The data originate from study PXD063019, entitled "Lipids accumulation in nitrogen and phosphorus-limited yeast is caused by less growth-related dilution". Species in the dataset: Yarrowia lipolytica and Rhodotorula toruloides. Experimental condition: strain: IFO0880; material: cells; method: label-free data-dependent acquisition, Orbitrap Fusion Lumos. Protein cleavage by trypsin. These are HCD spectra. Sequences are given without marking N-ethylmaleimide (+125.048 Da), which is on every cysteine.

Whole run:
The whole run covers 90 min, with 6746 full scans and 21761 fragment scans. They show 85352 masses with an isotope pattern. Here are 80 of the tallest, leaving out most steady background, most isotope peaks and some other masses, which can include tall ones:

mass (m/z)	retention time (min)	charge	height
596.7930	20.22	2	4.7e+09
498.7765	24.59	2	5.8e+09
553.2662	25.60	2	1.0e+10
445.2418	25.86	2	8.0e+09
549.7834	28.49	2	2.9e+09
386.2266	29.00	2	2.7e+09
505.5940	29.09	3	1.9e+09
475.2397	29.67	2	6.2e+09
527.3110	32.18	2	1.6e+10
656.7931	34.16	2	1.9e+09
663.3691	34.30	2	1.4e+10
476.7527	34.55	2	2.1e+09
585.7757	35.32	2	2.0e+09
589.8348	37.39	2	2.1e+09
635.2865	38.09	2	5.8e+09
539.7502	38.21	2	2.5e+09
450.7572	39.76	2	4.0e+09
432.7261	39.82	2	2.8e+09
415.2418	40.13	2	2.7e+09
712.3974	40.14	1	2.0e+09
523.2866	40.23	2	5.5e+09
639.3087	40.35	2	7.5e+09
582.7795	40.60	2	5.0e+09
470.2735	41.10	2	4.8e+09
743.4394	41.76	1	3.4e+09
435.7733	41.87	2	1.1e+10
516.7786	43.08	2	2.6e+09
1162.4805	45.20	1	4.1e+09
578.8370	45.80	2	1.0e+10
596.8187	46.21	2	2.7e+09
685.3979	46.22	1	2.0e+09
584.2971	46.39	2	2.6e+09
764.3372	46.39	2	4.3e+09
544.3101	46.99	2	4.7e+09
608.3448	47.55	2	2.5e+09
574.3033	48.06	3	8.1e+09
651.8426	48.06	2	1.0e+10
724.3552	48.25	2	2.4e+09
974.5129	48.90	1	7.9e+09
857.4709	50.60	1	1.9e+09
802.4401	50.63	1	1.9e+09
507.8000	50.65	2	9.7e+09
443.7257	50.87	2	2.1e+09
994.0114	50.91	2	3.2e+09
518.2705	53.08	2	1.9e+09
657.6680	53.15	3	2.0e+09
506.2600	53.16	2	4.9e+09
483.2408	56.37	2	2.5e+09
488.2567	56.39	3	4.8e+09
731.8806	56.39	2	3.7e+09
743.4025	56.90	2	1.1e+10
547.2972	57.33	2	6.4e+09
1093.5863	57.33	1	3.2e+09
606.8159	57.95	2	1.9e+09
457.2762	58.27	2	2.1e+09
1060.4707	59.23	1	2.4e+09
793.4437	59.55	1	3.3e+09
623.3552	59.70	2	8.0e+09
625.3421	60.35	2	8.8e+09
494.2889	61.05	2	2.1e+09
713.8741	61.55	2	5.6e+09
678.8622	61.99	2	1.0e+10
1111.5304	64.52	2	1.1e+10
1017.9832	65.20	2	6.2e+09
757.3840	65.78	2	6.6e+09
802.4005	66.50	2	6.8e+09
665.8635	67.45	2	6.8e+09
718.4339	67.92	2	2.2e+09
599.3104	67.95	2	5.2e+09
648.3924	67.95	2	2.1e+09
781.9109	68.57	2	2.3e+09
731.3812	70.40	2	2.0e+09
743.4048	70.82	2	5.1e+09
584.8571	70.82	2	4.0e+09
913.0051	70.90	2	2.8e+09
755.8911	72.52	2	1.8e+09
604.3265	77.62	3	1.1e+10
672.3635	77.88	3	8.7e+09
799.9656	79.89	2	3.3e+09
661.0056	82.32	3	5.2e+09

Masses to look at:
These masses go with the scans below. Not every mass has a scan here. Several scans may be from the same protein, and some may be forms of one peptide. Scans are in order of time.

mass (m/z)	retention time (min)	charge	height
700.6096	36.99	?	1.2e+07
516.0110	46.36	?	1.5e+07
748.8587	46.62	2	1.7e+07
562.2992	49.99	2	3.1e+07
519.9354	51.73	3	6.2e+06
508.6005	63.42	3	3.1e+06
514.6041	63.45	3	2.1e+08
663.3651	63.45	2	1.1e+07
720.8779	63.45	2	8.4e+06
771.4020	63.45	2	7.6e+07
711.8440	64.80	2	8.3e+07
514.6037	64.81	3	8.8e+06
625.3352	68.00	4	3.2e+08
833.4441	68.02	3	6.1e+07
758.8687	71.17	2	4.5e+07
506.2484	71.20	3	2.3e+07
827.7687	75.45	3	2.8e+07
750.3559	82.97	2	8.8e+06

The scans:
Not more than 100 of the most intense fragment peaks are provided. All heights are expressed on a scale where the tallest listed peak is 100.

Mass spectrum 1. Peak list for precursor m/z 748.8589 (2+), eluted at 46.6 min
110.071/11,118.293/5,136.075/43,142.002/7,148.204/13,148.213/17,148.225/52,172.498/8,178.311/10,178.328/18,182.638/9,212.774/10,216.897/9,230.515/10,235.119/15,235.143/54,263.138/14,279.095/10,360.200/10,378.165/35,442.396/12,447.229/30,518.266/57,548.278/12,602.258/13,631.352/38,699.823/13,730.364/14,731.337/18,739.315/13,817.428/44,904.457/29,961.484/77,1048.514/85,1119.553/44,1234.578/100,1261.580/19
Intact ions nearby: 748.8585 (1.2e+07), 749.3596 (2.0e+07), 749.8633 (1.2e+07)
Assigned peaks: 360.200 [y3] | 447.229 [y4] | 518.266 [y5] | 631.352 [y6] | 817.428 [y7] | 904.457 [y8] | 961.484 [y9] | 1048.514 [y10] | 1119.553 [y11] | 1234.578 [y12] | 263.138 [b2] | 378.165 [b3] | 235.143 [a2] | 279.095 [internal YD] | 136.075 [imm. Y]
Best candidate: VYDASGSWIASQGR
Conf.: very strong, 99%
From: Proteophosphoglycan ppg4 (FGENESH: predicted gene_15.29, A0A0K3CQC2)

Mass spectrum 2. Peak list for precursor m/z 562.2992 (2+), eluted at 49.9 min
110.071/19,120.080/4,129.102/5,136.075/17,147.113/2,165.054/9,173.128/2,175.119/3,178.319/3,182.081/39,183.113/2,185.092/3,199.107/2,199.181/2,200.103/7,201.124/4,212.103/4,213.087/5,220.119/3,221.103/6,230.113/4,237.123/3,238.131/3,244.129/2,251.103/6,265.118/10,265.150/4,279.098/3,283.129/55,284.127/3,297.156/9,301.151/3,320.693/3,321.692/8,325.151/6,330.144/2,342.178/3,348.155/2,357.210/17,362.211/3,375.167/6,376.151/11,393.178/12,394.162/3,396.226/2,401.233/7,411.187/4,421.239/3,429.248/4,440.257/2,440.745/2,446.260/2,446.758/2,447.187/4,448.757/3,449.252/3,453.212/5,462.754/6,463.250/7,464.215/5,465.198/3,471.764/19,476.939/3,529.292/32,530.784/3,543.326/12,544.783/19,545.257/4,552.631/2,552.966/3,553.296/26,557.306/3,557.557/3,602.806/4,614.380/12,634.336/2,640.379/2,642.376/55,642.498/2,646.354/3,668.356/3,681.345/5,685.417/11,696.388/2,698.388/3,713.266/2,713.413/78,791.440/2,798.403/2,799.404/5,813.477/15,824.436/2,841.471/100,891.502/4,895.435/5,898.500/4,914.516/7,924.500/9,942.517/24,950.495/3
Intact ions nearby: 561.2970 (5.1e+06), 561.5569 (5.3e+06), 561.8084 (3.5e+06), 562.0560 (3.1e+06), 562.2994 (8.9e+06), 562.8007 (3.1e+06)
Assigned peaks: 182.081 [y1] | 283.129 [y2] | 411.187 [y3] | 401.233 [b3] | 529.292 [b4] | 265.150 [b4++] | 642.376 [b5] | 321.692 [b5++] | 713.413 [b6] | 357.210 [b6++] | 841.471 [b7] | 421.239 [b7++] | 942.517 [b8] | 471.764 [b8++] | 265.118 [y2-H2O] | 393.178 [y3-H2O] | 394.162 [y3-NH3] | 464.215 [y4-H2O] | 465.198 [y4-NH3] | 696.388 [b6-NH3] | 462.754 [b8-H2O++] | 463.250 [b8-NH3++] | 614.380 [a5] | 685.417 [a6] | 813.477 [a7] | 553.296 [prec-H2O++] | 200.103 [internal AQ] | 212.103 [internal QT-H2O] | 230.113 [internal QT] | 301.151 [internal AQT] | 136.075 [imm. Y]
Best candidate: RMLQLAQTY
Conf.: very strong, 99%
From: RHTO0S29e01200g1_1 (RHTO0S_29e01200g, A0A061BI74)

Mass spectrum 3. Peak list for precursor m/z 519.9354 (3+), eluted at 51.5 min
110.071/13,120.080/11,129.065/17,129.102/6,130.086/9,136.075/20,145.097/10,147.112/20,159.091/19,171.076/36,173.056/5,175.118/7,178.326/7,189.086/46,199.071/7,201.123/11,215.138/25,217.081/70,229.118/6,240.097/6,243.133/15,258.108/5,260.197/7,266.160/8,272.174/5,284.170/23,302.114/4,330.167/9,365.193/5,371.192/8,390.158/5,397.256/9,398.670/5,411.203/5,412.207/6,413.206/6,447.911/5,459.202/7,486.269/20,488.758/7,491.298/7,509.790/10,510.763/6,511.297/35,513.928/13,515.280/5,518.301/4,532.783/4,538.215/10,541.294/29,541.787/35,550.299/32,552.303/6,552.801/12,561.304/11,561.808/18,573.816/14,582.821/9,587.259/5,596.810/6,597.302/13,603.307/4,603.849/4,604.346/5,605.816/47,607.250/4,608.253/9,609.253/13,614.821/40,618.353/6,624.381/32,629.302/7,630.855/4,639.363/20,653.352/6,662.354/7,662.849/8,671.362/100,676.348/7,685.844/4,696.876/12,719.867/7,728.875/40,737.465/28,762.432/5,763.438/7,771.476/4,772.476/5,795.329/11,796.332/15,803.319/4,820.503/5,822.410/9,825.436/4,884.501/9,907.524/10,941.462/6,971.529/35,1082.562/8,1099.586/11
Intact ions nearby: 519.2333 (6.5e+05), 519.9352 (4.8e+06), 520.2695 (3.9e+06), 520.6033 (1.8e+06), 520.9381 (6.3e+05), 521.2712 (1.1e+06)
Assigned peaks: 147.112 [y1] | 284.170 [y2] | 397.256 [y3] | 511.297 [y4] | 624.381 [y5] | 737.465 [y6] | 884.501 [y7] | 971.529 [y8] | 486.269 [y8++] | 1099.586 [y9] | 550.299 [y9++] | 614.821 [y10++] | 671.362 [y11++] | 447.911 [y11+++] | 728.875 [y12++] | 217.081 [b2] | 330.167 [b3] | 459.202 [b4] | 587.259 [b5] | 129.102 [y1-H2O] | 130.086 [y1-NH3] | 266.160 [y2-H2O] | 820.503 [y7-CH4SO] | 1082.562 [y9-NH3] | 518.301 [y9-CH4SO++] | 541.294 [y9-H2O++] | 541.787 [y9-NH3++] | 582.821 [y10-CH4SO++] | 605.816 [y10-H2O++] | 639.363 [y11-CH4SO++] | 662.354 [y11-H2O++] | 662.849 [y11-NH3++] | 696.876 [y12-CH4SO++] | 719.867 [y12-H2O++] | 199.071 [b2-H2O] | 803.319 [b7-H2O] | 189.086 [a2] | 513.928 [prec-H2O+++] | 201.123 [internal DL-CO] | 215.138 [internal LE-CO] | 229.118 [internal DL] | 240.097 [internal EQ-H2O] | 243.133 [internal LE] | 258.108 [internal EQ] | 365.193 [internal NLH] | 371.192 [internal LEQ] | 110.071 [imm. H]
Best candidate: TDLEQSM(ox)LLNLHK
Conf.: very strong, 99%
From: RHTO0S29e01200g1_1 (RHTO0S_29e01200g, A0A061BI74)

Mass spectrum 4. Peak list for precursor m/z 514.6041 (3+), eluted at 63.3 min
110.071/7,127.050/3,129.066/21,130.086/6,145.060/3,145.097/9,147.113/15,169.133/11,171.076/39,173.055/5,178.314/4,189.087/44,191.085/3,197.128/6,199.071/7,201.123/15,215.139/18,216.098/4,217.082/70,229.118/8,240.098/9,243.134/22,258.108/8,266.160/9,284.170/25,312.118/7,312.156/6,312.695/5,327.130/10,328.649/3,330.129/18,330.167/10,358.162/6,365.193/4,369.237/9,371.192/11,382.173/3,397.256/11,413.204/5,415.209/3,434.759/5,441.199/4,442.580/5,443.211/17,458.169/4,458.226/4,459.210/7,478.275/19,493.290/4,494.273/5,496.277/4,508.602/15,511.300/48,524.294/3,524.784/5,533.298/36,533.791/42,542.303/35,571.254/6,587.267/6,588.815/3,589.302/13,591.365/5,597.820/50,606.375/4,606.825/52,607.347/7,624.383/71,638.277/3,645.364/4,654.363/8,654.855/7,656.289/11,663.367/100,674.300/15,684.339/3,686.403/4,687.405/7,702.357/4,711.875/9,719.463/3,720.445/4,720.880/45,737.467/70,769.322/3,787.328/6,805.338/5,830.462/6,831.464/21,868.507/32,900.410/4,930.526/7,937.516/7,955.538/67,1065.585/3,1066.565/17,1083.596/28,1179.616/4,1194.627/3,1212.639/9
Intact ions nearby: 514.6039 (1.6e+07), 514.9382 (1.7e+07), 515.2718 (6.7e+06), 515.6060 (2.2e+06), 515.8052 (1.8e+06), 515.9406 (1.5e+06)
Compared with scan 3, this peptide measures about 15.99 Da lighter. Recurring here: scan 3's b4, b5, y1, y2, y3, y4, y5 and y6. Moved by the same mass, divided by the ion's charge: that scan's y7 to 868.507, y8 to 955.538, y8++ to 478.275, y9 to 1083.596, y9++ to 542.303.
Assigned peaks: 147.113 [y1] | 284.170 [y2] | 397.256 [y3] | 511.300 [y4] | 624.383 [y5] | 312.695 [y5++] | 737.467 [y6] | 369.237 [y6++] | 868.507 [y7] | 434.759 [y7++] | 955.538 [y8] | 478.275 [y8++] | 1083.596 [y9] | 542.303 [y9++] | 1212.639 [y10] | 606.825 [y10++] | 663.367 [y11++] | 442.580 [y11+++] | 720.880 [y12++] | 217.082 [b2] | 330.167 [b3] | 459.210 [b4] | 587.267 [b5] | 674.300 [b6] | 805.338 [b7] | 130.086 [y1-NH3] | 266.160 [y2-H2O] | 493.290 [y4-H2O] | 494.273 [y4-NH3] | 720.445 [y6-NH3] | 1065.585 [y9-H2O] | 1066.565 [y9-NH3] | 533.298 [y9-H2O++] | 533.791 [y9-NH3++] | 1194.627 [y10-H2O] | 597.820 [y10-H2O++] | 654.363 [y11-H2O++] | 654.855 [y11-NH3++] | 711.875 [y12-H2O++] | 199.071 [b2-H2O] | 312.156 [b3-H2O] | 441.199 [b4-H2O] | 656.289 [b6-H2O] | 787.328 [b7-H2O] | 900.410 [b8-H2O] | 189.087 [a2] | 508.602 [prec-H2O+++] | 201.123 [internal DL-CO] | 215.139 [internal LE-CO] | 216.098 [internal QS] | 229.118 [internal DL] | 240.098 [internal EQ-H2O] | 243.134 [internal LE] | 258.108 [internal EQ] | 358.162 [internal DLE] | 365.193 [internal NLH] | 371.192 [internal LEQ] | 458.226 [internal LEQS] | 110.071 [imm. H]
Best candidate: TDLEQSMLLNLHK
Conf.: very strong, 99%
From: RHTO0S29e01200g1_1 (RHTO0S_29e01200g, A0A061BI74)

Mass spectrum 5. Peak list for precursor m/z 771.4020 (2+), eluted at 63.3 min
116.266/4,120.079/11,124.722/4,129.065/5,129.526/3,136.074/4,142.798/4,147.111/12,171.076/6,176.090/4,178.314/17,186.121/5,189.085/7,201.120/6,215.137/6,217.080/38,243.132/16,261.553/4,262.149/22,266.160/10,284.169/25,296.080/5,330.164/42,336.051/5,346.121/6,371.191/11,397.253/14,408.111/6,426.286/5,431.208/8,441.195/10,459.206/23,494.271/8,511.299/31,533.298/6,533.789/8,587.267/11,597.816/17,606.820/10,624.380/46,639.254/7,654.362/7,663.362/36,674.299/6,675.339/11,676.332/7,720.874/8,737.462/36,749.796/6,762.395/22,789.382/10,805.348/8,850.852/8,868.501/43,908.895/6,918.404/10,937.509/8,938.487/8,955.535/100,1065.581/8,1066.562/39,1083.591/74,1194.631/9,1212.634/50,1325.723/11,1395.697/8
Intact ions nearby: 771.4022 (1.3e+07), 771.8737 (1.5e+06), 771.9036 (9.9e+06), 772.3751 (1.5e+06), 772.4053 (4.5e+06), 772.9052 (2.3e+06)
Same neutral mass as scan 4, in a different charge state and at about the same time. The peaks in common include scan 4's y6, y7, y8, y9, y10, y10++, y11++ and y12++.
Assigned peaks: 147.111 [y1] | 284.169 [y2] | 397.253 [y3] | 511.299 [y4] | 624.380 [y5] | 737.462 [y6] | 868.501 [y7] | 955.535 [y8] | 1083.591 [y9] | 1212.634 [y10] | 606.820 [y10++] | 1325.723 [y11] | 663.362 [y11++] | 720.874 [y12++] | 217.080 [b2] | 330.164 [b3] | 459.206 [b4] | 587.267 [b5] | 674.299 [b6] | 1395.697 [b12] | 266.160 [y2-H2O] | 494.271 [y4-NH3] | 1065.581 [y9-H2O] | 1066.562 [y9-NH3] | 533.298 [y9-H2O++] | 533.789 [y9-NH3++] | 1194.631 [y10-H2O] | 597.816 [y10-H2O++] | 654.362 [y11-H2O++] | 441.195 [b4-H2O] | 189.085 [a2] | 431.208 [a4] | 762.395 [prec-H2O++] | 215.137 [internal LE-CO] | 243.132 [internal LE] | 371.191 [internal LEQ]
Best candidate: TDLEQSMLLNLHK
Conf.: very strong, 99%
From: RHTO0S29e01200g1_1 (RHTO0S_29e01200g, A0A061BI74)

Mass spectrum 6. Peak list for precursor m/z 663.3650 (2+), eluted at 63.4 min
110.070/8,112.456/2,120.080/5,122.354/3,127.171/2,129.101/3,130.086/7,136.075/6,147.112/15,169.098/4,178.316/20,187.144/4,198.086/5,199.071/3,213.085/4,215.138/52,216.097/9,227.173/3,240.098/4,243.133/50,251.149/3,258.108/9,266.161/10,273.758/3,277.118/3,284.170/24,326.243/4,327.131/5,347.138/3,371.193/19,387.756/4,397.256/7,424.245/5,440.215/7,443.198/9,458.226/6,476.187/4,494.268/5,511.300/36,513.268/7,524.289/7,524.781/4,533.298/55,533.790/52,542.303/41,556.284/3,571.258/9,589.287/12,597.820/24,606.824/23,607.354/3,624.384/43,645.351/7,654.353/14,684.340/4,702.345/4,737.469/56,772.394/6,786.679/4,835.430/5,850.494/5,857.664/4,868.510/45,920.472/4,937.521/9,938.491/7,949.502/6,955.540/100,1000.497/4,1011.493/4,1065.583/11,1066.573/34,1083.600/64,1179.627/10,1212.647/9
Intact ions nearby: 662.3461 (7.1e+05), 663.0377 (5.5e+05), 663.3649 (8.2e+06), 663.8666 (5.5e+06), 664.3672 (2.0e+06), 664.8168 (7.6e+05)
Compared with scan 5, the neutral mass is about 216.07 Da lighter. The two peak together, so the shorter may have broken off the longer in the ion source. Recurring here: that scan's y4, y5, y6, y7, y8, y9, y10 and y10++. Shifted by that mass: scan 5's b4 to 243.133 (b2 here), b5 to 371.193 (b3 here), b6 to 458.226 (b4 here), b12 to 1179.627 (b10 here).
Assigned peaks: 147.112 [y1] | 284.170 [y2] | 397.256 [y3] | 511.300 [y4] | 624.384 [y5] | 737.469 [y6] | 868.510 [y7] | 955.540 [y8] | 1083.600 [y9] | 542.303 [y9++] | 1212.647 [y10] | 606.824 [y10++] | 243.133 [b2] | 371.193 [b3] | 458.226 [b4] | 702.345 [b6] | 1179.627 [b10] | 129.101 [y1-H2O] | 130.086 [y1-NH3] | 266.161 [y2-H2O] | 494.268 [y4-NH3] | 607.354 [y5-NH3] | 937.521 [y8-H2O] | 1065.583 [y9-H2O] | 1066.573 [y9-NH3] | 533.298 [y9-H2O++] | 533.790 [y9-NH3++] | 597.820 [y10-H2O++] | 440.215 [b4-H2O] | 571.258 [b5-H2O] | 684.340 [b6-H2O] | 215.138 [a2] | 198.086 [internal QS-H2O] | 216.097 [internal QS] | 240.098 [internal EQ-H2O] | 251.149 [internal LH] | 258.108 [internal EQ] | 347.138 [internal QSM] | 110.070 [imm. H]
Best candidate: LEQSMLLNLHK
Conf.: very strong, 99%
From: RHTO0S29e01200g1_1 (RHTO0S_29e01200g, A0A061BI74)

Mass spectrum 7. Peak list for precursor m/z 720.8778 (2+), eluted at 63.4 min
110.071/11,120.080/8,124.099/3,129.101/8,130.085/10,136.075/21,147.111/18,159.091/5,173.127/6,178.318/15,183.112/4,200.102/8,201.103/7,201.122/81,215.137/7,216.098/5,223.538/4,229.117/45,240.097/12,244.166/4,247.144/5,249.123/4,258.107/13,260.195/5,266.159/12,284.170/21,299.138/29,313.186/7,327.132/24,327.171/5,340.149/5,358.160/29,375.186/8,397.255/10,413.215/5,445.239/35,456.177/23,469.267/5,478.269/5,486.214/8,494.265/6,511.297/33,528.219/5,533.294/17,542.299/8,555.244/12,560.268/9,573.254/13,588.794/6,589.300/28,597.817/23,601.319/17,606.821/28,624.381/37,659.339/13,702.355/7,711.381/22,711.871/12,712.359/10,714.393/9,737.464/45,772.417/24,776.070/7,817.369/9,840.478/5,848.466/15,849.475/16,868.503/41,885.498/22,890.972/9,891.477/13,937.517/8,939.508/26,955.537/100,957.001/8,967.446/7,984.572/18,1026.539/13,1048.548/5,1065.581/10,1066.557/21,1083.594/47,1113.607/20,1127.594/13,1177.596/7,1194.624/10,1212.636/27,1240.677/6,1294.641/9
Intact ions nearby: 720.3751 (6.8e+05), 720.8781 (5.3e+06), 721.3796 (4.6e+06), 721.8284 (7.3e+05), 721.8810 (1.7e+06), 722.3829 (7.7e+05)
Against scan 5, the neutral mass is about 101.05 Da lighter. The two peak together, so the shorter may have broken off the longer in the ion source. Recurring here: scan 5's y4, y5, y6, y7, y8, y9, y10 and y10++. Shifted by that mass: that scan's b3 to 229.117 (b2 here), b4 to 358.160 (b3 here), b5 to 486.214 (b4 here), b6 to 573.254 (b5 here), b12 to 1294.641 (b11 here).
Assigned peaks: 147.111 [y1] | 284.170 [y2] | 397.255 [y3] | 511.297 [y4] | 624.381 [y5] | 737.464 [y6] | 868.503 [y7] | 955.537 [y8] | 478.269 [y8++] | 1083.594 [y9] | 542.299 [y9++] | 1212.636 [y10] | 606.821 [y10++] | 229.117 [b2] | 358.160 [b3] | 486.214 [b4] | 573.254 [b5] | 817.369 [b7] | 1294.641 [b11] | 129.101 [y1-H2O] | 130.085 [y1-NH3] | 266.159 [y2-H2O] | 494.265 [y4-NH3] | 937.517 [y8-H2O] | 469.267 [y8-H2O++] | 1065.581 [y9-H2O] | 1066.557 [y9-NH3] | 533.294 [y9-H2O++] | 1194.624 [y10-H2O] | 597.817 [y10-H2O++] | 340.149 [b3-H2O] | 555.244 [b5-H2O] | 201.122 [a2] | 711.871 [prec-H2O++] | 712.359 [prec-NH3++] | 216.098 [internal QS] | 240.097 [internal EQ-H2O] | 258.107 [internal EQ] | 110.071 [imm. H]
Best candidate: DLEQSMLLNLHK
Conf.: very strong, 99%
From: RHTO0S29e01200g1_1 (RHTO0S_29e01200g, A0A061BI74)

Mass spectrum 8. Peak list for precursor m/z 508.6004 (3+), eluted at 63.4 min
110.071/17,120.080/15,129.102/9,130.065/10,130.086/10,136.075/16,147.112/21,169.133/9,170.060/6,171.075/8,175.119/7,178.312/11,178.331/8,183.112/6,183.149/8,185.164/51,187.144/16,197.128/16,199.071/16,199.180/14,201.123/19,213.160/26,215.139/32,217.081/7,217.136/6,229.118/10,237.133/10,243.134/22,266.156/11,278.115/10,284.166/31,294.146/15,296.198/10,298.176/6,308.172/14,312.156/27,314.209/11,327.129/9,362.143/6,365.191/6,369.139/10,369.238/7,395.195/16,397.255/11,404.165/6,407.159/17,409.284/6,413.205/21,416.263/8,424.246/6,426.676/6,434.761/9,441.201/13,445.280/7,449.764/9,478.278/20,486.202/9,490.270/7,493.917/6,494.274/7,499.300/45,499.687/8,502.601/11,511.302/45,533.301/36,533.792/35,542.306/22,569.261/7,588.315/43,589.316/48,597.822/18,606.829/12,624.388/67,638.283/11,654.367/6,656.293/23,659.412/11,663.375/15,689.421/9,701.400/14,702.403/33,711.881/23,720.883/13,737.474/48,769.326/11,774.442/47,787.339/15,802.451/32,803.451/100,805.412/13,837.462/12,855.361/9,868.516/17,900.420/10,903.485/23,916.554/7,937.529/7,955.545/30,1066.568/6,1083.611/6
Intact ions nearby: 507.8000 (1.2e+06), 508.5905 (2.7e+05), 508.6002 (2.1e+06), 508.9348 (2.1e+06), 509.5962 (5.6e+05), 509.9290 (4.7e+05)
Assigned peaks: 147.112 [y1] | 397.255 [y3] | 511.302 [y4] | 624.388 [y5] | 737.474 [y6] | 369.238 [y6++] | 868.516 [y7] | 434.761 [y7++] | 955.545 [y8] | 478.278 [y8++] | 1083.611 [y9] | 542.306 [y9++] | 606.829 [y10++] | 663.375 [y11++] | 711.881 [y12++] | 199.071 [b2] | 312.156 [b3] | 441.201 [b4] | 569.261 [b5] | 656.293 [b6] | 787.339 [b7] | 900.420 [b8] | 129.102 [y1-H2O] | 130.086 [y1-NH3] | 494.274 [y4-NH3] | 937.529 [y8-H2O] | 1066.568 [y9-NH3] | 533.301 [y9-H2O++] | 533.792 [y9-NH3++] | 597.822 [y10-H2O++] | 654.367 [y11-H2O++] | 294.146 [b3-H2O] | 638.283 [b6-H2O] | 769.326 [b7-H2O] | 171.075 [a2] | 284.166 [a3] | 413.205 [a4] | 502.601 [prec-H2O+++] | 215.139 [internal LE-CO] | 243.134 [internal LE] | 110.071 [imm. H]
Best candidate: TD(-h2o)LEQSMLLNLHK
Conf.: weak, 40%
Lower-ranked matches: T(-h2o)DLEQSMLLNLHK [weak, 40%]
Too few site-determining ions to place the modification firmly.
From: RHTO0S29e01200g1_1 (RHTO0S_29e01200g, A0A061BI74)

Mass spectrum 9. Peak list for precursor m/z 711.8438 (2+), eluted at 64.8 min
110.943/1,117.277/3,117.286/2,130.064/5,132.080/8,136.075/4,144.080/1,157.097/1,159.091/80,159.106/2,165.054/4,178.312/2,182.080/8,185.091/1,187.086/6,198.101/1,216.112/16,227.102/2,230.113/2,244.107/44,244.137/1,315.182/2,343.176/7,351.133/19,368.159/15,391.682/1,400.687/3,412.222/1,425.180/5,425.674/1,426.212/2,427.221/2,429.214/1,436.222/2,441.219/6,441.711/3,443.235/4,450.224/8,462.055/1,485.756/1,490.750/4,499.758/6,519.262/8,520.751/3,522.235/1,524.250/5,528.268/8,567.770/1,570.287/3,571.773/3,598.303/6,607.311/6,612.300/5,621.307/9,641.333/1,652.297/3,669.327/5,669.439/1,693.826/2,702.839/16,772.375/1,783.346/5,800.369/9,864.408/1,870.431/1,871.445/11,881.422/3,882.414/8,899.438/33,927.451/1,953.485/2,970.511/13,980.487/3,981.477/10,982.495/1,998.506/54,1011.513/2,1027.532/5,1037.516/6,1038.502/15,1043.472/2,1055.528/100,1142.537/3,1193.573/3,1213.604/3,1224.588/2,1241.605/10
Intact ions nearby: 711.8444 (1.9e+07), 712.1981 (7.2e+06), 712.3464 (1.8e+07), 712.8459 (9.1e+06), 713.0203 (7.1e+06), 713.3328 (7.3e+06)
Assigned peaks: 182.080 [y1] | 368.159 [y2] | 425.180 [y3] | 524.250 [y4] | 1193.573 [y10] | 230.113 [b2] | 443.235 [b4] | 669.327 [b6] | 800.369 [b7] | 400.687 [b7++] | 899.438 [b8] | 450.224 [b8++] | 998.506 [b9] | 499.758 [b9++] | 1055.528 [b10] | 528.268 [b10++] | 1241.605 [b11] | 621.307 [b11++] | 426.212 [b4-NH3] | 652.297 [b6-NH3] | 783.346 [b7-NH3] | 391.682 [b7-H2O++] | 881.422 [b8-H2O] | 882.414 [b8-NH3] | 441.219 [b8-H2O++] | 441.711 [b8-NH3++] | 980.487 [b9-H2O] | 981.477 [b9-NH3] | 490.750 [b9-H2O++] | 1037.516 [b10-H2O] | 1038.502 [b10-NH3] | 519.262 [b10-H2O++] | 1224.588 [b11-NH3] | 612.300 [b11-H2O++] | 641.333 [a6] | 772.375 [a7] | 871.445 [a8] | 970.511 [a9] | 1027.532 [a10] | 1213.604 [a11] | 702.839 [prec-H2O++] | 157.097 [internal VG] | 216.112 [internal GW-CO] | 227.102 [internal PE] | 244.107 [internal GW] | 343.176 [internal VGW] | 136.075 [imm. Y] | 159.091 [imm. W]
Best candidate: QTGRPEMVVGWY
Conf.: very strong, 99%
From: RHTO0S29e01200g1_1 (RHTO0S_29e01200g, A0A061BI74)

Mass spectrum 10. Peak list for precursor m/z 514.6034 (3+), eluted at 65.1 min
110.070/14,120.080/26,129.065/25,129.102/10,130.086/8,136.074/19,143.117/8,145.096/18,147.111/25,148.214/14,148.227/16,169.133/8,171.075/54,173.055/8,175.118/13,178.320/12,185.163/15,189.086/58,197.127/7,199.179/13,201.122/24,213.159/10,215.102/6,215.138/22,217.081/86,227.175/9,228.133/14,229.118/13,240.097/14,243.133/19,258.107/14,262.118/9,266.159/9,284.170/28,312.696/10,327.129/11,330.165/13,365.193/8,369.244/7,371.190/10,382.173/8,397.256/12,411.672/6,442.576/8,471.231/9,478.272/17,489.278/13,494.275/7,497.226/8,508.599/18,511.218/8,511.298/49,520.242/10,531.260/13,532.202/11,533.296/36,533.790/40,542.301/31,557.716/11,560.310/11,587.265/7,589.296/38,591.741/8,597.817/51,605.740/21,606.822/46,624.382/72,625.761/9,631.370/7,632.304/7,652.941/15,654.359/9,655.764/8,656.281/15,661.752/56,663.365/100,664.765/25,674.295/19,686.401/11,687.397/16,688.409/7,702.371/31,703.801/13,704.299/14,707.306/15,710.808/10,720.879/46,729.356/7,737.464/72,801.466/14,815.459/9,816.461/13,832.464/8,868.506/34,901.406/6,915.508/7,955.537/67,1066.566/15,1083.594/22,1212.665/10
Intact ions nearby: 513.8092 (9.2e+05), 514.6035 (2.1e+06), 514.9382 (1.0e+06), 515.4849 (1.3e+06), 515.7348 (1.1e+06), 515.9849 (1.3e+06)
The same neutral mass as scan 5, in a different charge state, but 2 min later. Shared peaks include that scan's y5, y6, y7, y8, y9, y10++, y11++ and y12++.
Assigned peaks: 147.111 [y1] | 284.170 [y2] | 397.256 [y3] | 511.298 [y4] | 624.382 [y5] | 312.696 [y5++] | 737.464 [y6] | 868.506 [y7] | 955.537 [y8] | 478.272 [y8++] | 1083.594 [y9] | 542.301 [y9++] | 606.822 [y10++] | 663.365 [y11++] | 442.576 [y11+++] | 720.879 [y12++] | 217.081 [b2] | 330.165 [b3] | 587.265 [b5] | 674.295 [b6] | 129.102 [y1-H2O] | 130.086 [y1-NH3] | 266.159 [y2-H2O] | 494.275 [y4-NH3] | 1066.566 [y9-NH3] | 533.296 [y9-H2O++] | 533.790 [y9-NH3++] | 597.817 [y10-H2O++] | 654.359 [y11-H2O++] | 656.281 [b6-H2O] | 189.086 [a2] | 508.599 [prec-H2O+++] | 199.179 [internal LL-CO] | 201.122 [internal DL-CO] | 215.138 [internal LE-CO] | 227.175 [internal LL] | 228.133 [internal LN] | 229.118 [internal DL] | 240.097 [internal EQ-H2O] | 243.133 [internal LE] | 258.107 [internal EQ] | 365.193 [internal NLH] | 371.190 [internal LEQ] | 110.070 [imm. H]
Best candidate: TDLEQSMLLNLHK
Conf.: very strong, 99%
From: RHTO0S29e01200g1_1 (RHTO0S_29e01200g, A0A061BI74)

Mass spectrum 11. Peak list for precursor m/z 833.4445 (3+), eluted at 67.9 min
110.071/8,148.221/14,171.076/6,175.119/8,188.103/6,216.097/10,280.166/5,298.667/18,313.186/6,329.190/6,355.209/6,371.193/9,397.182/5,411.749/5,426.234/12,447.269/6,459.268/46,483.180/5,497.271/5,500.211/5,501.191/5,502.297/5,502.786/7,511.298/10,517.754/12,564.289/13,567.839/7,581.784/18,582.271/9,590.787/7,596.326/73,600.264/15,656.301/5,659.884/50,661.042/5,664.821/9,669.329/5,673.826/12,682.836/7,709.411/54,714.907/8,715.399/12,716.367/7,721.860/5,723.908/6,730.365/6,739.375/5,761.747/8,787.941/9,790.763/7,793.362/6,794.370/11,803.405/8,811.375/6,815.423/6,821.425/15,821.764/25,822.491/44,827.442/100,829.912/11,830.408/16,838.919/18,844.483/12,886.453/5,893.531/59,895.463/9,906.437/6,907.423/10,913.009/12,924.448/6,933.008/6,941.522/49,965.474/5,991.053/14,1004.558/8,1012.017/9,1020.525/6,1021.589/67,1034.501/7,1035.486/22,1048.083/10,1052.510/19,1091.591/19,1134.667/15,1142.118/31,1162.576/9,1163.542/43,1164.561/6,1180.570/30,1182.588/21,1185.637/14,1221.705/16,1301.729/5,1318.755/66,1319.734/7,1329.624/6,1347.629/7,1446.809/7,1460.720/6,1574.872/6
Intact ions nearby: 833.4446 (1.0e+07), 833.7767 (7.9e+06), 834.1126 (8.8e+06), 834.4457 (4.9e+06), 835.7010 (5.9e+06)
Assigned peaks: 175.119 [y1] | 459.268 [y4] | 596.326 [y5] | 298.667 [y5++] | 709.411 [y6] | 355.209 [y6++] | 822.491 [y7] | 411.749 [y7++] | 893.531 [y8] | 447.269 [y8++] | 1021.589 [y9] | 511.298 [y9++] | 1134.667 [y10] | 567.839 [y10++] | 1221.705 [y11] | 1318.755 [y12] | 659.884 [y12++] | 1446.809 [y13] | 723.908 [y13++] | 1574.872 [y14] | 787.941 [y14++] | 844.483 [y15++] | 913.009 [y16++] | 941.522 [y17++] | 991.053 [y18++] | 1048.083 [y19++] | 1091.591 [y20++] | 1142.118 [y21++] | 761.747 [y21+++] | 1185.637 [y22++] | 790.763 [y22+++] | 216.097 [b2] | 811.375 [b8] | 924.448 [b9] | 1052.510 [b10] | 1180.570 [b11] | 590.787 [b11++] | 682.836 [b13++] | 739.375 [b14++] | 803.405 [b15++] | 838.919 [b16++] | 895.463 [b17++] | 1020.525 [b19++] | 1004.558 [y9-NH3] | 502.786 [y9-NH3++] | 1301.729 [y12-NH3] | 714.907 [y13-H2O++] | 715.399 [y13-NH3++] | 933.008 [y17-NH3++] | 500.211 [b5-H2O] | 501.191 [b5-NH3] | 600.264 [b6-NH3] | 656.301 [b7-H2O] | 793.362 [b8-H2O] | 397.182 [b8-H2O++] | 906.437 [b9-H2O] | 907.423 [b9-NH3] | 1034.501 [b10-H2O] | 1035.486 [b10-NH3] | 517.754 [b10-H2O++] | 1163.542 [b11-NH3] | 581.784 [b11-H2O++] | 582.271 [b11-NH3++] | 1347.629 [b13-NH3] | 673.826 [b13-H2O++] | 1460.720 [b14-NH3] | 730.365 [b14-H2O++] | 829.912 [b16-H2O++] | 830.408 [b16-NH3++] | 886.453 [b17-H2O++] | 1012.017 [b19-NH3++] | 188.103 [a2] | 827.442 [prec-H2O+++] | 313.186 [internal IQA] | 426.234 [internal QPSI] | 497.271 [internal PSIQA] | 110.071 [imm. H]
Best candidate: QSTSNVGHLQQPSIQALIHGLNR
Conf.: very strong, 99%
From: RHTO0S29e01200g1_1 (RHTO0S_29e01200g, A0A061BI74)

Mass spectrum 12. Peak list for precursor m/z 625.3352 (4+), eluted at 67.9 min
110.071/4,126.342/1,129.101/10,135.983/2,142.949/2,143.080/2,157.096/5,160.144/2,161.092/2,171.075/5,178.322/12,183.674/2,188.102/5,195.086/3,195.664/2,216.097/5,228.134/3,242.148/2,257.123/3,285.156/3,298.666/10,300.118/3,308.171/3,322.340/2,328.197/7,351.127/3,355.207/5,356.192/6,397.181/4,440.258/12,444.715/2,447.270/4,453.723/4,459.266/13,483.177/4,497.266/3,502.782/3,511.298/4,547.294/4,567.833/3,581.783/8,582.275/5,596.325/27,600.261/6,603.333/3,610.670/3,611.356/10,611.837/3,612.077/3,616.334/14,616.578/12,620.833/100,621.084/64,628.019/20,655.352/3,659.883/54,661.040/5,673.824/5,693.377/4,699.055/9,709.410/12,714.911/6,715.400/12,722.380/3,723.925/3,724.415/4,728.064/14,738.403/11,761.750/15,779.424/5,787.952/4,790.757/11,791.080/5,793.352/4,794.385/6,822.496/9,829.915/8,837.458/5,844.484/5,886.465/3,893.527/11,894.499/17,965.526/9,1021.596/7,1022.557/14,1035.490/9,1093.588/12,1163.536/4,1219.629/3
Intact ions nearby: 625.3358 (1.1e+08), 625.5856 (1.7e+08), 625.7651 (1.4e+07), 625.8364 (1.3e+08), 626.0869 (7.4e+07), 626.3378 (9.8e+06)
Same neutral mass as scan 11, in a different charge state and at about the same time. Shared peaks include that scan's y8++, y9, y9++, y10++, y12++, y15++, y21+++ and y22+++.
Assigned peaks: 459.266 [y4] | 596.325 [y5] | 298.666 [y5++] | 709.410 [y6] | 355.207 [y6++] | 822.496 [y7] | 893.527 [y8] | 447.270 [y8++] | 1021.596 [y9] | 511.298 [y9++] | 567.833 [y10++] | 611.356 [y11++] | 659.883 [y12++] | 440.258 [y12+++] | 844.484 [y15++] | 628.019 [y17+++] | 661.040 [y18+++] | 699.055 [y19+++] | 728.064 [y20+++] | 761.750 [y21+++] | 790.757 [y22+++] | 216.097 [b2] | 502.782 [y9-NH3++] | 714.911 [y13-H2O++] | 715.400 [y13-NH3++] | 779.424 [y14-NH3++] | 300.118 [b3-NH3] | 600.261 [b6-NH3] | 793.352 [b8-H2O] | 397.181 [b8-H2O++] | 453.723 [b9-H2O++] | 1035.490 [b10-NH3] | 1163.536 [b11-NH3] | 581.783 [b11-H2O++] | 582.275 [b11-NH3++] | 673.824 [b13-H2O++] | 829.915 [b16-H2O++] | 886.465 [b17-H2O++] | 188.102 [a2] | 620.833 [prec-H2O++++] | 621.084 [prec-NH3++++] | 195.086 [internal GH] | 242.148 [internal LQ] | 257.123 [internal QQ] | 308.171 [internal GHL] | 110.071 [imm. H]
Best candidate: QSTSNVGHLQQPSIQALIHGLNR
Conf.: very strong, 99%
From: RHTO0S29e01200g1_1 (RHTO0S_29e01200g, A0A061BI74)
Apparently also in the isolation window: GVAGAGVLSLYDK (2+, m/z 625.34): 157.096 [b2] | 228.134 [b3] | 285.156 [b4] | 356.192 [b5] | 738.403 [y6] | 965.526 [y9] | 1022.557 [y10] | 1093.588 [y11]

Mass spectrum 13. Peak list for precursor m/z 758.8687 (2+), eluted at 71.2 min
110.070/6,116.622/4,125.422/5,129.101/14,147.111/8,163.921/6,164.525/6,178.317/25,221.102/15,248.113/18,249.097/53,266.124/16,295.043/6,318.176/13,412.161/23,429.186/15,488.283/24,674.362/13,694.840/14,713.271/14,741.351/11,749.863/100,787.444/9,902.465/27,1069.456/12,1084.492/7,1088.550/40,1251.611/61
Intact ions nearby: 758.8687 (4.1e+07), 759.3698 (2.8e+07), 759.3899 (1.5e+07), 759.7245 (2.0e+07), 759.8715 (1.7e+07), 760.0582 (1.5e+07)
Assigned peaks: 147.111 [y1] | 318.176 [y3] | 488.283 [y5] | 674.362 [y6] | 787.444 [y7] | 902.465 [y8] | 1088.550 [y9] | 1251.611 [y10] | 694.840 [y11++] | 266.124 [b2] | 429.186 [b3] | 129.101 [y1-H2O] | 248.113 [b2-H2O] | 249.097 [b2-NH3] | 412.161 [b3-NH3] | 713.271 [b5-NH3] | 1069.456 [b8-NH3] | 749.863 [prec-H2O++] | 110.070 [imm. H]
Best candidate: QHYWDLWGLGNK
Conf.: very strong, 99%
From: Fatty acid synthase subunit alpha (FGENESH: predicted gene_1.360, A0A0K3C4G6)

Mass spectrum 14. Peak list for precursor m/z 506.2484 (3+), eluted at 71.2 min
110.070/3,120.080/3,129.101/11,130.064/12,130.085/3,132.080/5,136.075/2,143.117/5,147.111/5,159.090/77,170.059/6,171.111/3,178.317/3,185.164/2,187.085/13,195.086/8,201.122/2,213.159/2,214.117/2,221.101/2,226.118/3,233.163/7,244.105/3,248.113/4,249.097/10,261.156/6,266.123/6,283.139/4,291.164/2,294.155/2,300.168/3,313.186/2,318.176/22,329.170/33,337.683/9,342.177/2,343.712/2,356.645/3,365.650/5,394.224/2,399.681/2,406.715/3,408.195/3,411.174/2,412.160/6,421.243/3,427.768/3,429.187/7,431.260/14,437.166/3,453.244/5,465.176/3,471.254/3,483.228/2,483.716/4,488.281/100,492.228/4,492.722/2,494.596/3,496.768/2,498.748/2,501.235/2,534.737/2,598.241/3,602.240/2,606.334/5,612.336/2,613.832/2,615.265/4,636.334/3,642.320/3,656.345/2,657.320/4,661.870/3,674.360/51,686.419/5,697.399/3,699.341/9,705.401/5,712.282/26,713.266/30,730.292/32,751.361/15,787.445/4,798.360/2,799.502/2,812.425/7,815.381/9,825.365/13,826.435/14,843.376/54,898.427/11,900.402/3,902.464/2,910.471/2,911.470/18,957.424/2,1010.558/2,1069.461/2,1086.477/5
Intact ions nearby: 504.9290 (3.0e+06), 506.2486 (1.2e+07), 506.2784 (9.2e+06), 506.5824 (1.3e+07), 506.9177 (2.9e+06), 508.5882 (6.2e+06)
The same neutral mass as scan 13, in a different charge state and at about the same time. Shared peaks include that scan's b2, b3, y1, y3, y5, y6, y7 and y8.
Assigned peaks: 147.111 [y1] | 261.156 [y2] | 318.176 [y3] | 431.260 [y4] | 488.281 [y5] | 674.360 [y6] | 337.683 [y6++] | 787.445 [y7] | 394.224 [y7++] | 902.464 [y8] | 266.123 [b2] | 429.187 [b3] | 615.265 [b4] | 730.292 [b5] | 365.650 [b5++] | 843.376 [b6] | 1086.477 [b8] | 129.101 [y1-H2O] | 130.085 [y1-NH3] | 300.168 [y3-H2O] | 471.254 [y5-NH3] | 329.170 [y6-NH3++] | 248.113 [b2-H2O] | 249.097 [b2-NH3] | 411.174 [b3-H2O] | 412.160 [b3-NH3] | 598.241 [b4-NH3] | 712.282 [b5-H2O] | 713.266 [b5-NH3] | 356.645 [b5-H2O++] | 825.365 [b6-H2O] | 534.737 [b8-H2O++] | 815.381 [a6] | 143.117 [internal GL-CO] | 171.111 [internal GL] | 244.105 [internal WG] | 342.177 [internal GLGN] | 465.176 [internal YWD] | 110.070 [imm. H] | 136.075 [imm. Y] | 159.090 [imm. W]
Best candidate: QHYWDLWGLGNK
Conf.: very strong, 99%
From: Fatty acid synthase subunit alpha (FGENESH: predicted gene_1.360, A0A0K3C4G6)
Apparently also in the isolation window: GHVNVVVIGHVDSGK (3+, m/z 506.28): 195.086 [b2] | 291.164 [y3] | 294.155 [b3] | 408.195 [b4] | 606.334 [b6] | 642.320 [y6] | 699.341 [y7] | 705.401 [b7] | 812.425 [y8] | 1010.558 [y10]

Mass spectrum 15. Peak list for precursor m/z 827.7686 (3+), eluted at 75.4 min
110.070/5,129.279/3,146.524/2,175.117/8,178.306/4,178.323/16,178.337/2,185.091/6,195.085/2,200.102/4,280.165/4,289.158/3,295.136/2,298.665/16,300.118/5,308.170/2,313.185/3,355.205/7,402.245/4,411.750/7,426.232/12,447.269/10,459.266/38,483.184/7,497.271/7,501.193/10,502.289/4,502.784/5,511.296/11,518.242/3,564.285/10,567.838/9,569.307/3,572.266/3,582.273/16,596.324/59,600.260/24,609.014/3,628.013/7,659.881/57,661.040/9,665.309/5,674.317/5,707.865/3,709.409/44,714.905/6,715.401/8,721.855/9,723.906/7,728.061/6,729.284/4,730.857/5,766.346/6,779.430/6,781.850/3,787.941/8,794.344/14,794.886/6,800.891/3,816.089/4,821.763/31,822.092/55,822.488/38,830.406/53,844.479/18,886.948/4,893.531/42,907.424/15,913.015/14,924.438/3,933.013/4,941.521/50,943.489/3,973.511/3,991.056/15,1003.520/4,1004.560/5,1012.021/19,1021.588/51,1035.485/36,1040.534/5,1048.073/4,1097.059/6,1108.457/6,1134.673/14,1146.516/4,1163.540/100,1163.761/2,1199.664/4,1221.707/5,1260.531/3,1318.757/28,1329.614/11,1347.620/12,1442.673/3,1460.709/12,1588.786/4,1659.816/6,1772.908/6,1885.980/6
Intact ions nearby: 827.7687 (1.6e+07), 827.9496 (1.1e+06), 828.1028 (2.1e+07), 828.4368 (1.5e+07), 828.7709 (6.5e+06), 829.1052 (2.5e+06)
Relative to scan 11, the neutral mass is about 17.03 Da lighter. Shared peaks include scan 11's y12++, y13++, y14++, y15++, y16++, y17++, y18++ and y19++. Shifted by that mass, divided by the ion's charge: that scan's b8 to 794.344, b9 to 907.424, b10 to 1035.485, b11 to 1163.540, b11++ to 582.273.
Assigned peaks: 175.117 [y1] | 289.158 [y2] | 402.245 [y3] | 459.266 [y4] | 596.324 [y5] | 298.665 [y5++] | 709.409 [y6] | 355.205 [y6++] | 822.488 [y7] | 411.750 [y7++] | 893.531 [y8] | 447.269 [y8++] | 1021.588 [y9] | 511.296 [y9++] | 1134.673 [y10] | 567.838 [y10++] | 1221.707 [y11] | 1318.757 [y12] | 659.881 [y12++] | 723.906 [y13++] | 787.941 [y14++] | 844.479 [y15++] | 913.015 [y16++] | 941.521 [y17++] | 991.056 [y18++] | 1048.073 [y19++] | 728.061 [y20+++] | 300.118 [b3] | 501.193 [b5] | 600.260 [b6] | 794.344 [b8] | 907.424 [b9] | 1035.485 [b10] | 518.242 [b10++] | 1163.540 [b11] | 582.273 [b11++] | 1347.620 [b13] | 674.317 [b13++] | 1460.709 [b14] | 730.857 [b14++] | 794.886 [b15++] | 1659.816 [b16] | 830.406 [b16++] | 1772.908 [b17] | 886.948 [b17++] | 1885.980 [b18] | 943.489 [b18++] | 1012.021 [b19++] | 1040.534 [b20++] | 1097.059 [b21++] | 1004.560 [y9-NH3] | 502.784 [y9-NH3++] | 714.905 [y13-H2O++] | 715.401 [y13-NH3++] | 779.430 [y14-NH3++] | 933.013 [y17-NH3++] | 483.184 [b5-H2O] | 1146.516 [b11-NH3] | 1329.614 [b13-H2O] | 665.309 [b13-H2O++] | 721.855 [b14-H2O++] | 572.266 [a6] | 766.346 [a8] | 821.763 [prec-H2O+++] | 822.092 [prec-NH3+++] | 185.091 [internal PS] | 200.102 [internal QA] | 308.170 [internal GHL] | 313.185 [internal IQA] | 426.232 [internal QPSI] | 497.271 [internal PSIQA] | 110.070 [imm. H]
Best candidate: (pyro)-QSTSNVGHLQQPSIQALIHGLNR
Conf.: very strong, 99%
From: RHTO0S29e01200g1_1 (RHTO0S_29e01200g, A0A061BI74)

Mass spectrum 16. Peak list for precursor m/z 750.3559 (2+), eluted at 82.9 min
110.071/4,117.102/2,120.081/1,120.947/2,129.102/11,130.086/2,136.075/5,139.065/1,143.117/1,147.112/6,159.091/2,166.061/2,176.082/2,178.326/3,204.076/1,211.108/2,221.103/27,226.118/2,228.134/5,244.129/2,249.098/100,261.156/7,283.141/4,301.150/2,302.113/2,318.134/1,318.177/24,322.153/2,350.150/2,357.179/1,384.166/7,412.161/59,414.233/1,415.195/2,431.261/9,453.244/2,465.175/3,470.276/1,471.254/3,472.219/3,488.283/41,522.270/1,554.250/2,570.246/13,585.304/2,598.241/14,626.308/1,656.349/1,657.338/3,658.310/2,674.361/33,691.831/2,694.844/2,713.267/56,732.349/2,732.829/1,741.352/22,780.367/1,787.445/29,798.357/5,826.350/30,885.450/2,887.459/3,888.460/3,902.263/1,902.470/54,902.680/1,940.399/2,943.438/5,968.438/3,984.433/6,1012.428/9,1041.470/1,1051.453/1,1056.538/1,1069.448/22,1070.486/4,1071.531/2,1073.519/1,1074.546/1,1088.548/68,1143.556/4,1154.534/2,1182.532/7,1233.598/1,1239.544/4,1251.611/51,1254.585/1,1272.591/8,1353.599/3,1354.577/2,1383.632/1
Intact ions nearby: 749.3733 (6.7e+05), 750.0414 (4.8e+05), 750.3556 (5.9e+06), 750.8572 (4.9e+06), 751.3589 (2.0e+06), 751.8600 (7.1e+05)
Against scan 13, this peptide measures about 17.03 Da lighter. Shared peaks include scan 13's y3, y5, y6, y7, y8, y9, y10 and y11++. Moved by the same mass: scan 13's b2 to 249.098, b3 to 412.161.
Assigned peaks: 147.112 [y1] | 261.156 [y2] | 318.177 [y3] | 431.261 [y4] | 488.283 [y5] | 674.361 [y6] | 787.445 [y7] | 902.470 [y8] | 1088.548 [y9] | 1251.611 [y10] | 626.308 [y10++] | 694.844 [y11++] | 249.098 [b2] | 412.161 [b3] | 598.241 [b4] | 713.267 [b5] | 826.350 [b6] | 1012.428 [b7] | 1069.448 [b8] | 1182.532 [b9] | 1353.599 [b11] | 129.102 [y1-H2O] | 130.086 [y1-NH3] | 244.129 [y2-NH3] | 301.150 [y3-NH3] | 414.233 [y4-NH3] | 471.254 [y5-NH3] | 657.338 [y6-NH3] | 885.450 [y8-NH3] | 1071.531 [y9-NH3] | 1233.598 [y10-H2O] | 221.103 [a2] | 384.166 [a3] | 570.246 [a4] | 798.357 [a6] | 984.433 [a7] | 1154.534 [a9] | 741.352 [prec-H2O++] | 228.134 [internal GLG] | 302.113 [internal WD] | 322.153 [internal YW-CO] | 350.150 [internal YW] | 415.195 [internal WDL] | 465.175 [internal YWD] | 470.276 [internal LWGL] | 472.219 [internal DLWG] | 110.071 [imm. H] | 136.075 [imm. Y] | 159.091 [imm. W]
Best candidate: (pyro)-QHYWDLWGLGNK
Conf.: very strong, 99%
From: Fatty acid synthase subunit alpha (FGENESH: predicted gene_1.360, A0A0K3C4G6)

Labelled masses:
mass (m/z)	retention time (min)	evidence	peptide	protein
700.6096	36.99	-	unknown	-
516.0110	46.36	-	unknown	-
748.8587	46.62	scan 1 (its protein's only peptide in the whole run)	VYDASGSWIASQGR	Proteophosphoglycan ppg4 (A0A0K3CQC2) (rests on one peptide)
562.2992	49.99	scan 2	RMLQLAQTY	RHTO0S29e01200g1_1 (A0A061BI74)
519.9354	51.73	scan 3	TDLEQSM(ox)LLNLHK	RHTO0S29e01200g1_1 (A0A061BI74)
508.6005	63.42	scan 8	TD(-h2o)LEQSMLLNLHK (site uncertain)	RHTO0S29e01200g1_1 (A0A061BI74)
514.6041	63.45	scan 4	TDLEQSMLLNLHK	RHTO0S29e01200g1_1 (A0A061BI74)
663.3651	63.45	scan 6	LEQSMLLNLHK	RHTO0S29e01200g1_1 (A0A061BI74)
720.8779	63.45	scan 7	DLEQSMLLNLHK	RHTO0S29e01200g1_1 (A0A061BI74)
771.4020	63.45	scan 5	TDLEQSMLLNLHK	RHTO0S29e01200g1_1 (A0A061BI74)
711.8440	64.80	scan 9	QTGRPEMVVGWY	RHTO0S29e01200g1_1 (A0A061BI74)
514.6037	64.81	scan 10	TDLEQSMLLNLHK	RHTO0S29e01200g1_1 (A0A061BI74)
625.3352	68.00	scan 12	QSTSNVGHLQQPSIQALIHGLNR	RHTO0S29e01200g1_1 (A0A061BI74)
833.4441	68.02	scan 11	QSTSNVGHLQQPSIQALIHGLNR	RHTO0S29e01200g1_1 (A0A061BI74)
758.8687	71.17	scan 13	QHYWDLWGLGNK	Fatty acid synthase subunit alpha (A0A0K3C4G6)
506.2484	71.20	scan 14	QHYWDLWGLGNK	Fatty acid synthase subunit alpha (A0A0K3C4G6)
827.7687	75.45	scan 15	(pyro)-QSTSNVGHLQQPSIQALIHGLNR	RHTO0S29e01200g1_1 (A0A061BI74)
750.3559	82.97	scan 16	(pyro)-QHYWDLWGLGNK	Fatty acid synthase subunit alpha (A0A0K3C4G6)

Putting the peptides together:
- Scans 2, 3, 4, 5, 6, 7, 8, 9, 10, 11, 12 and 15: 6 peptides of RHTO0S29e01200g1_1 (RHTO0S_29e01200g, A0A061BI74). These scans cover residues 105-116, 180-202, 214-226 and 251-259 of its 313 residues.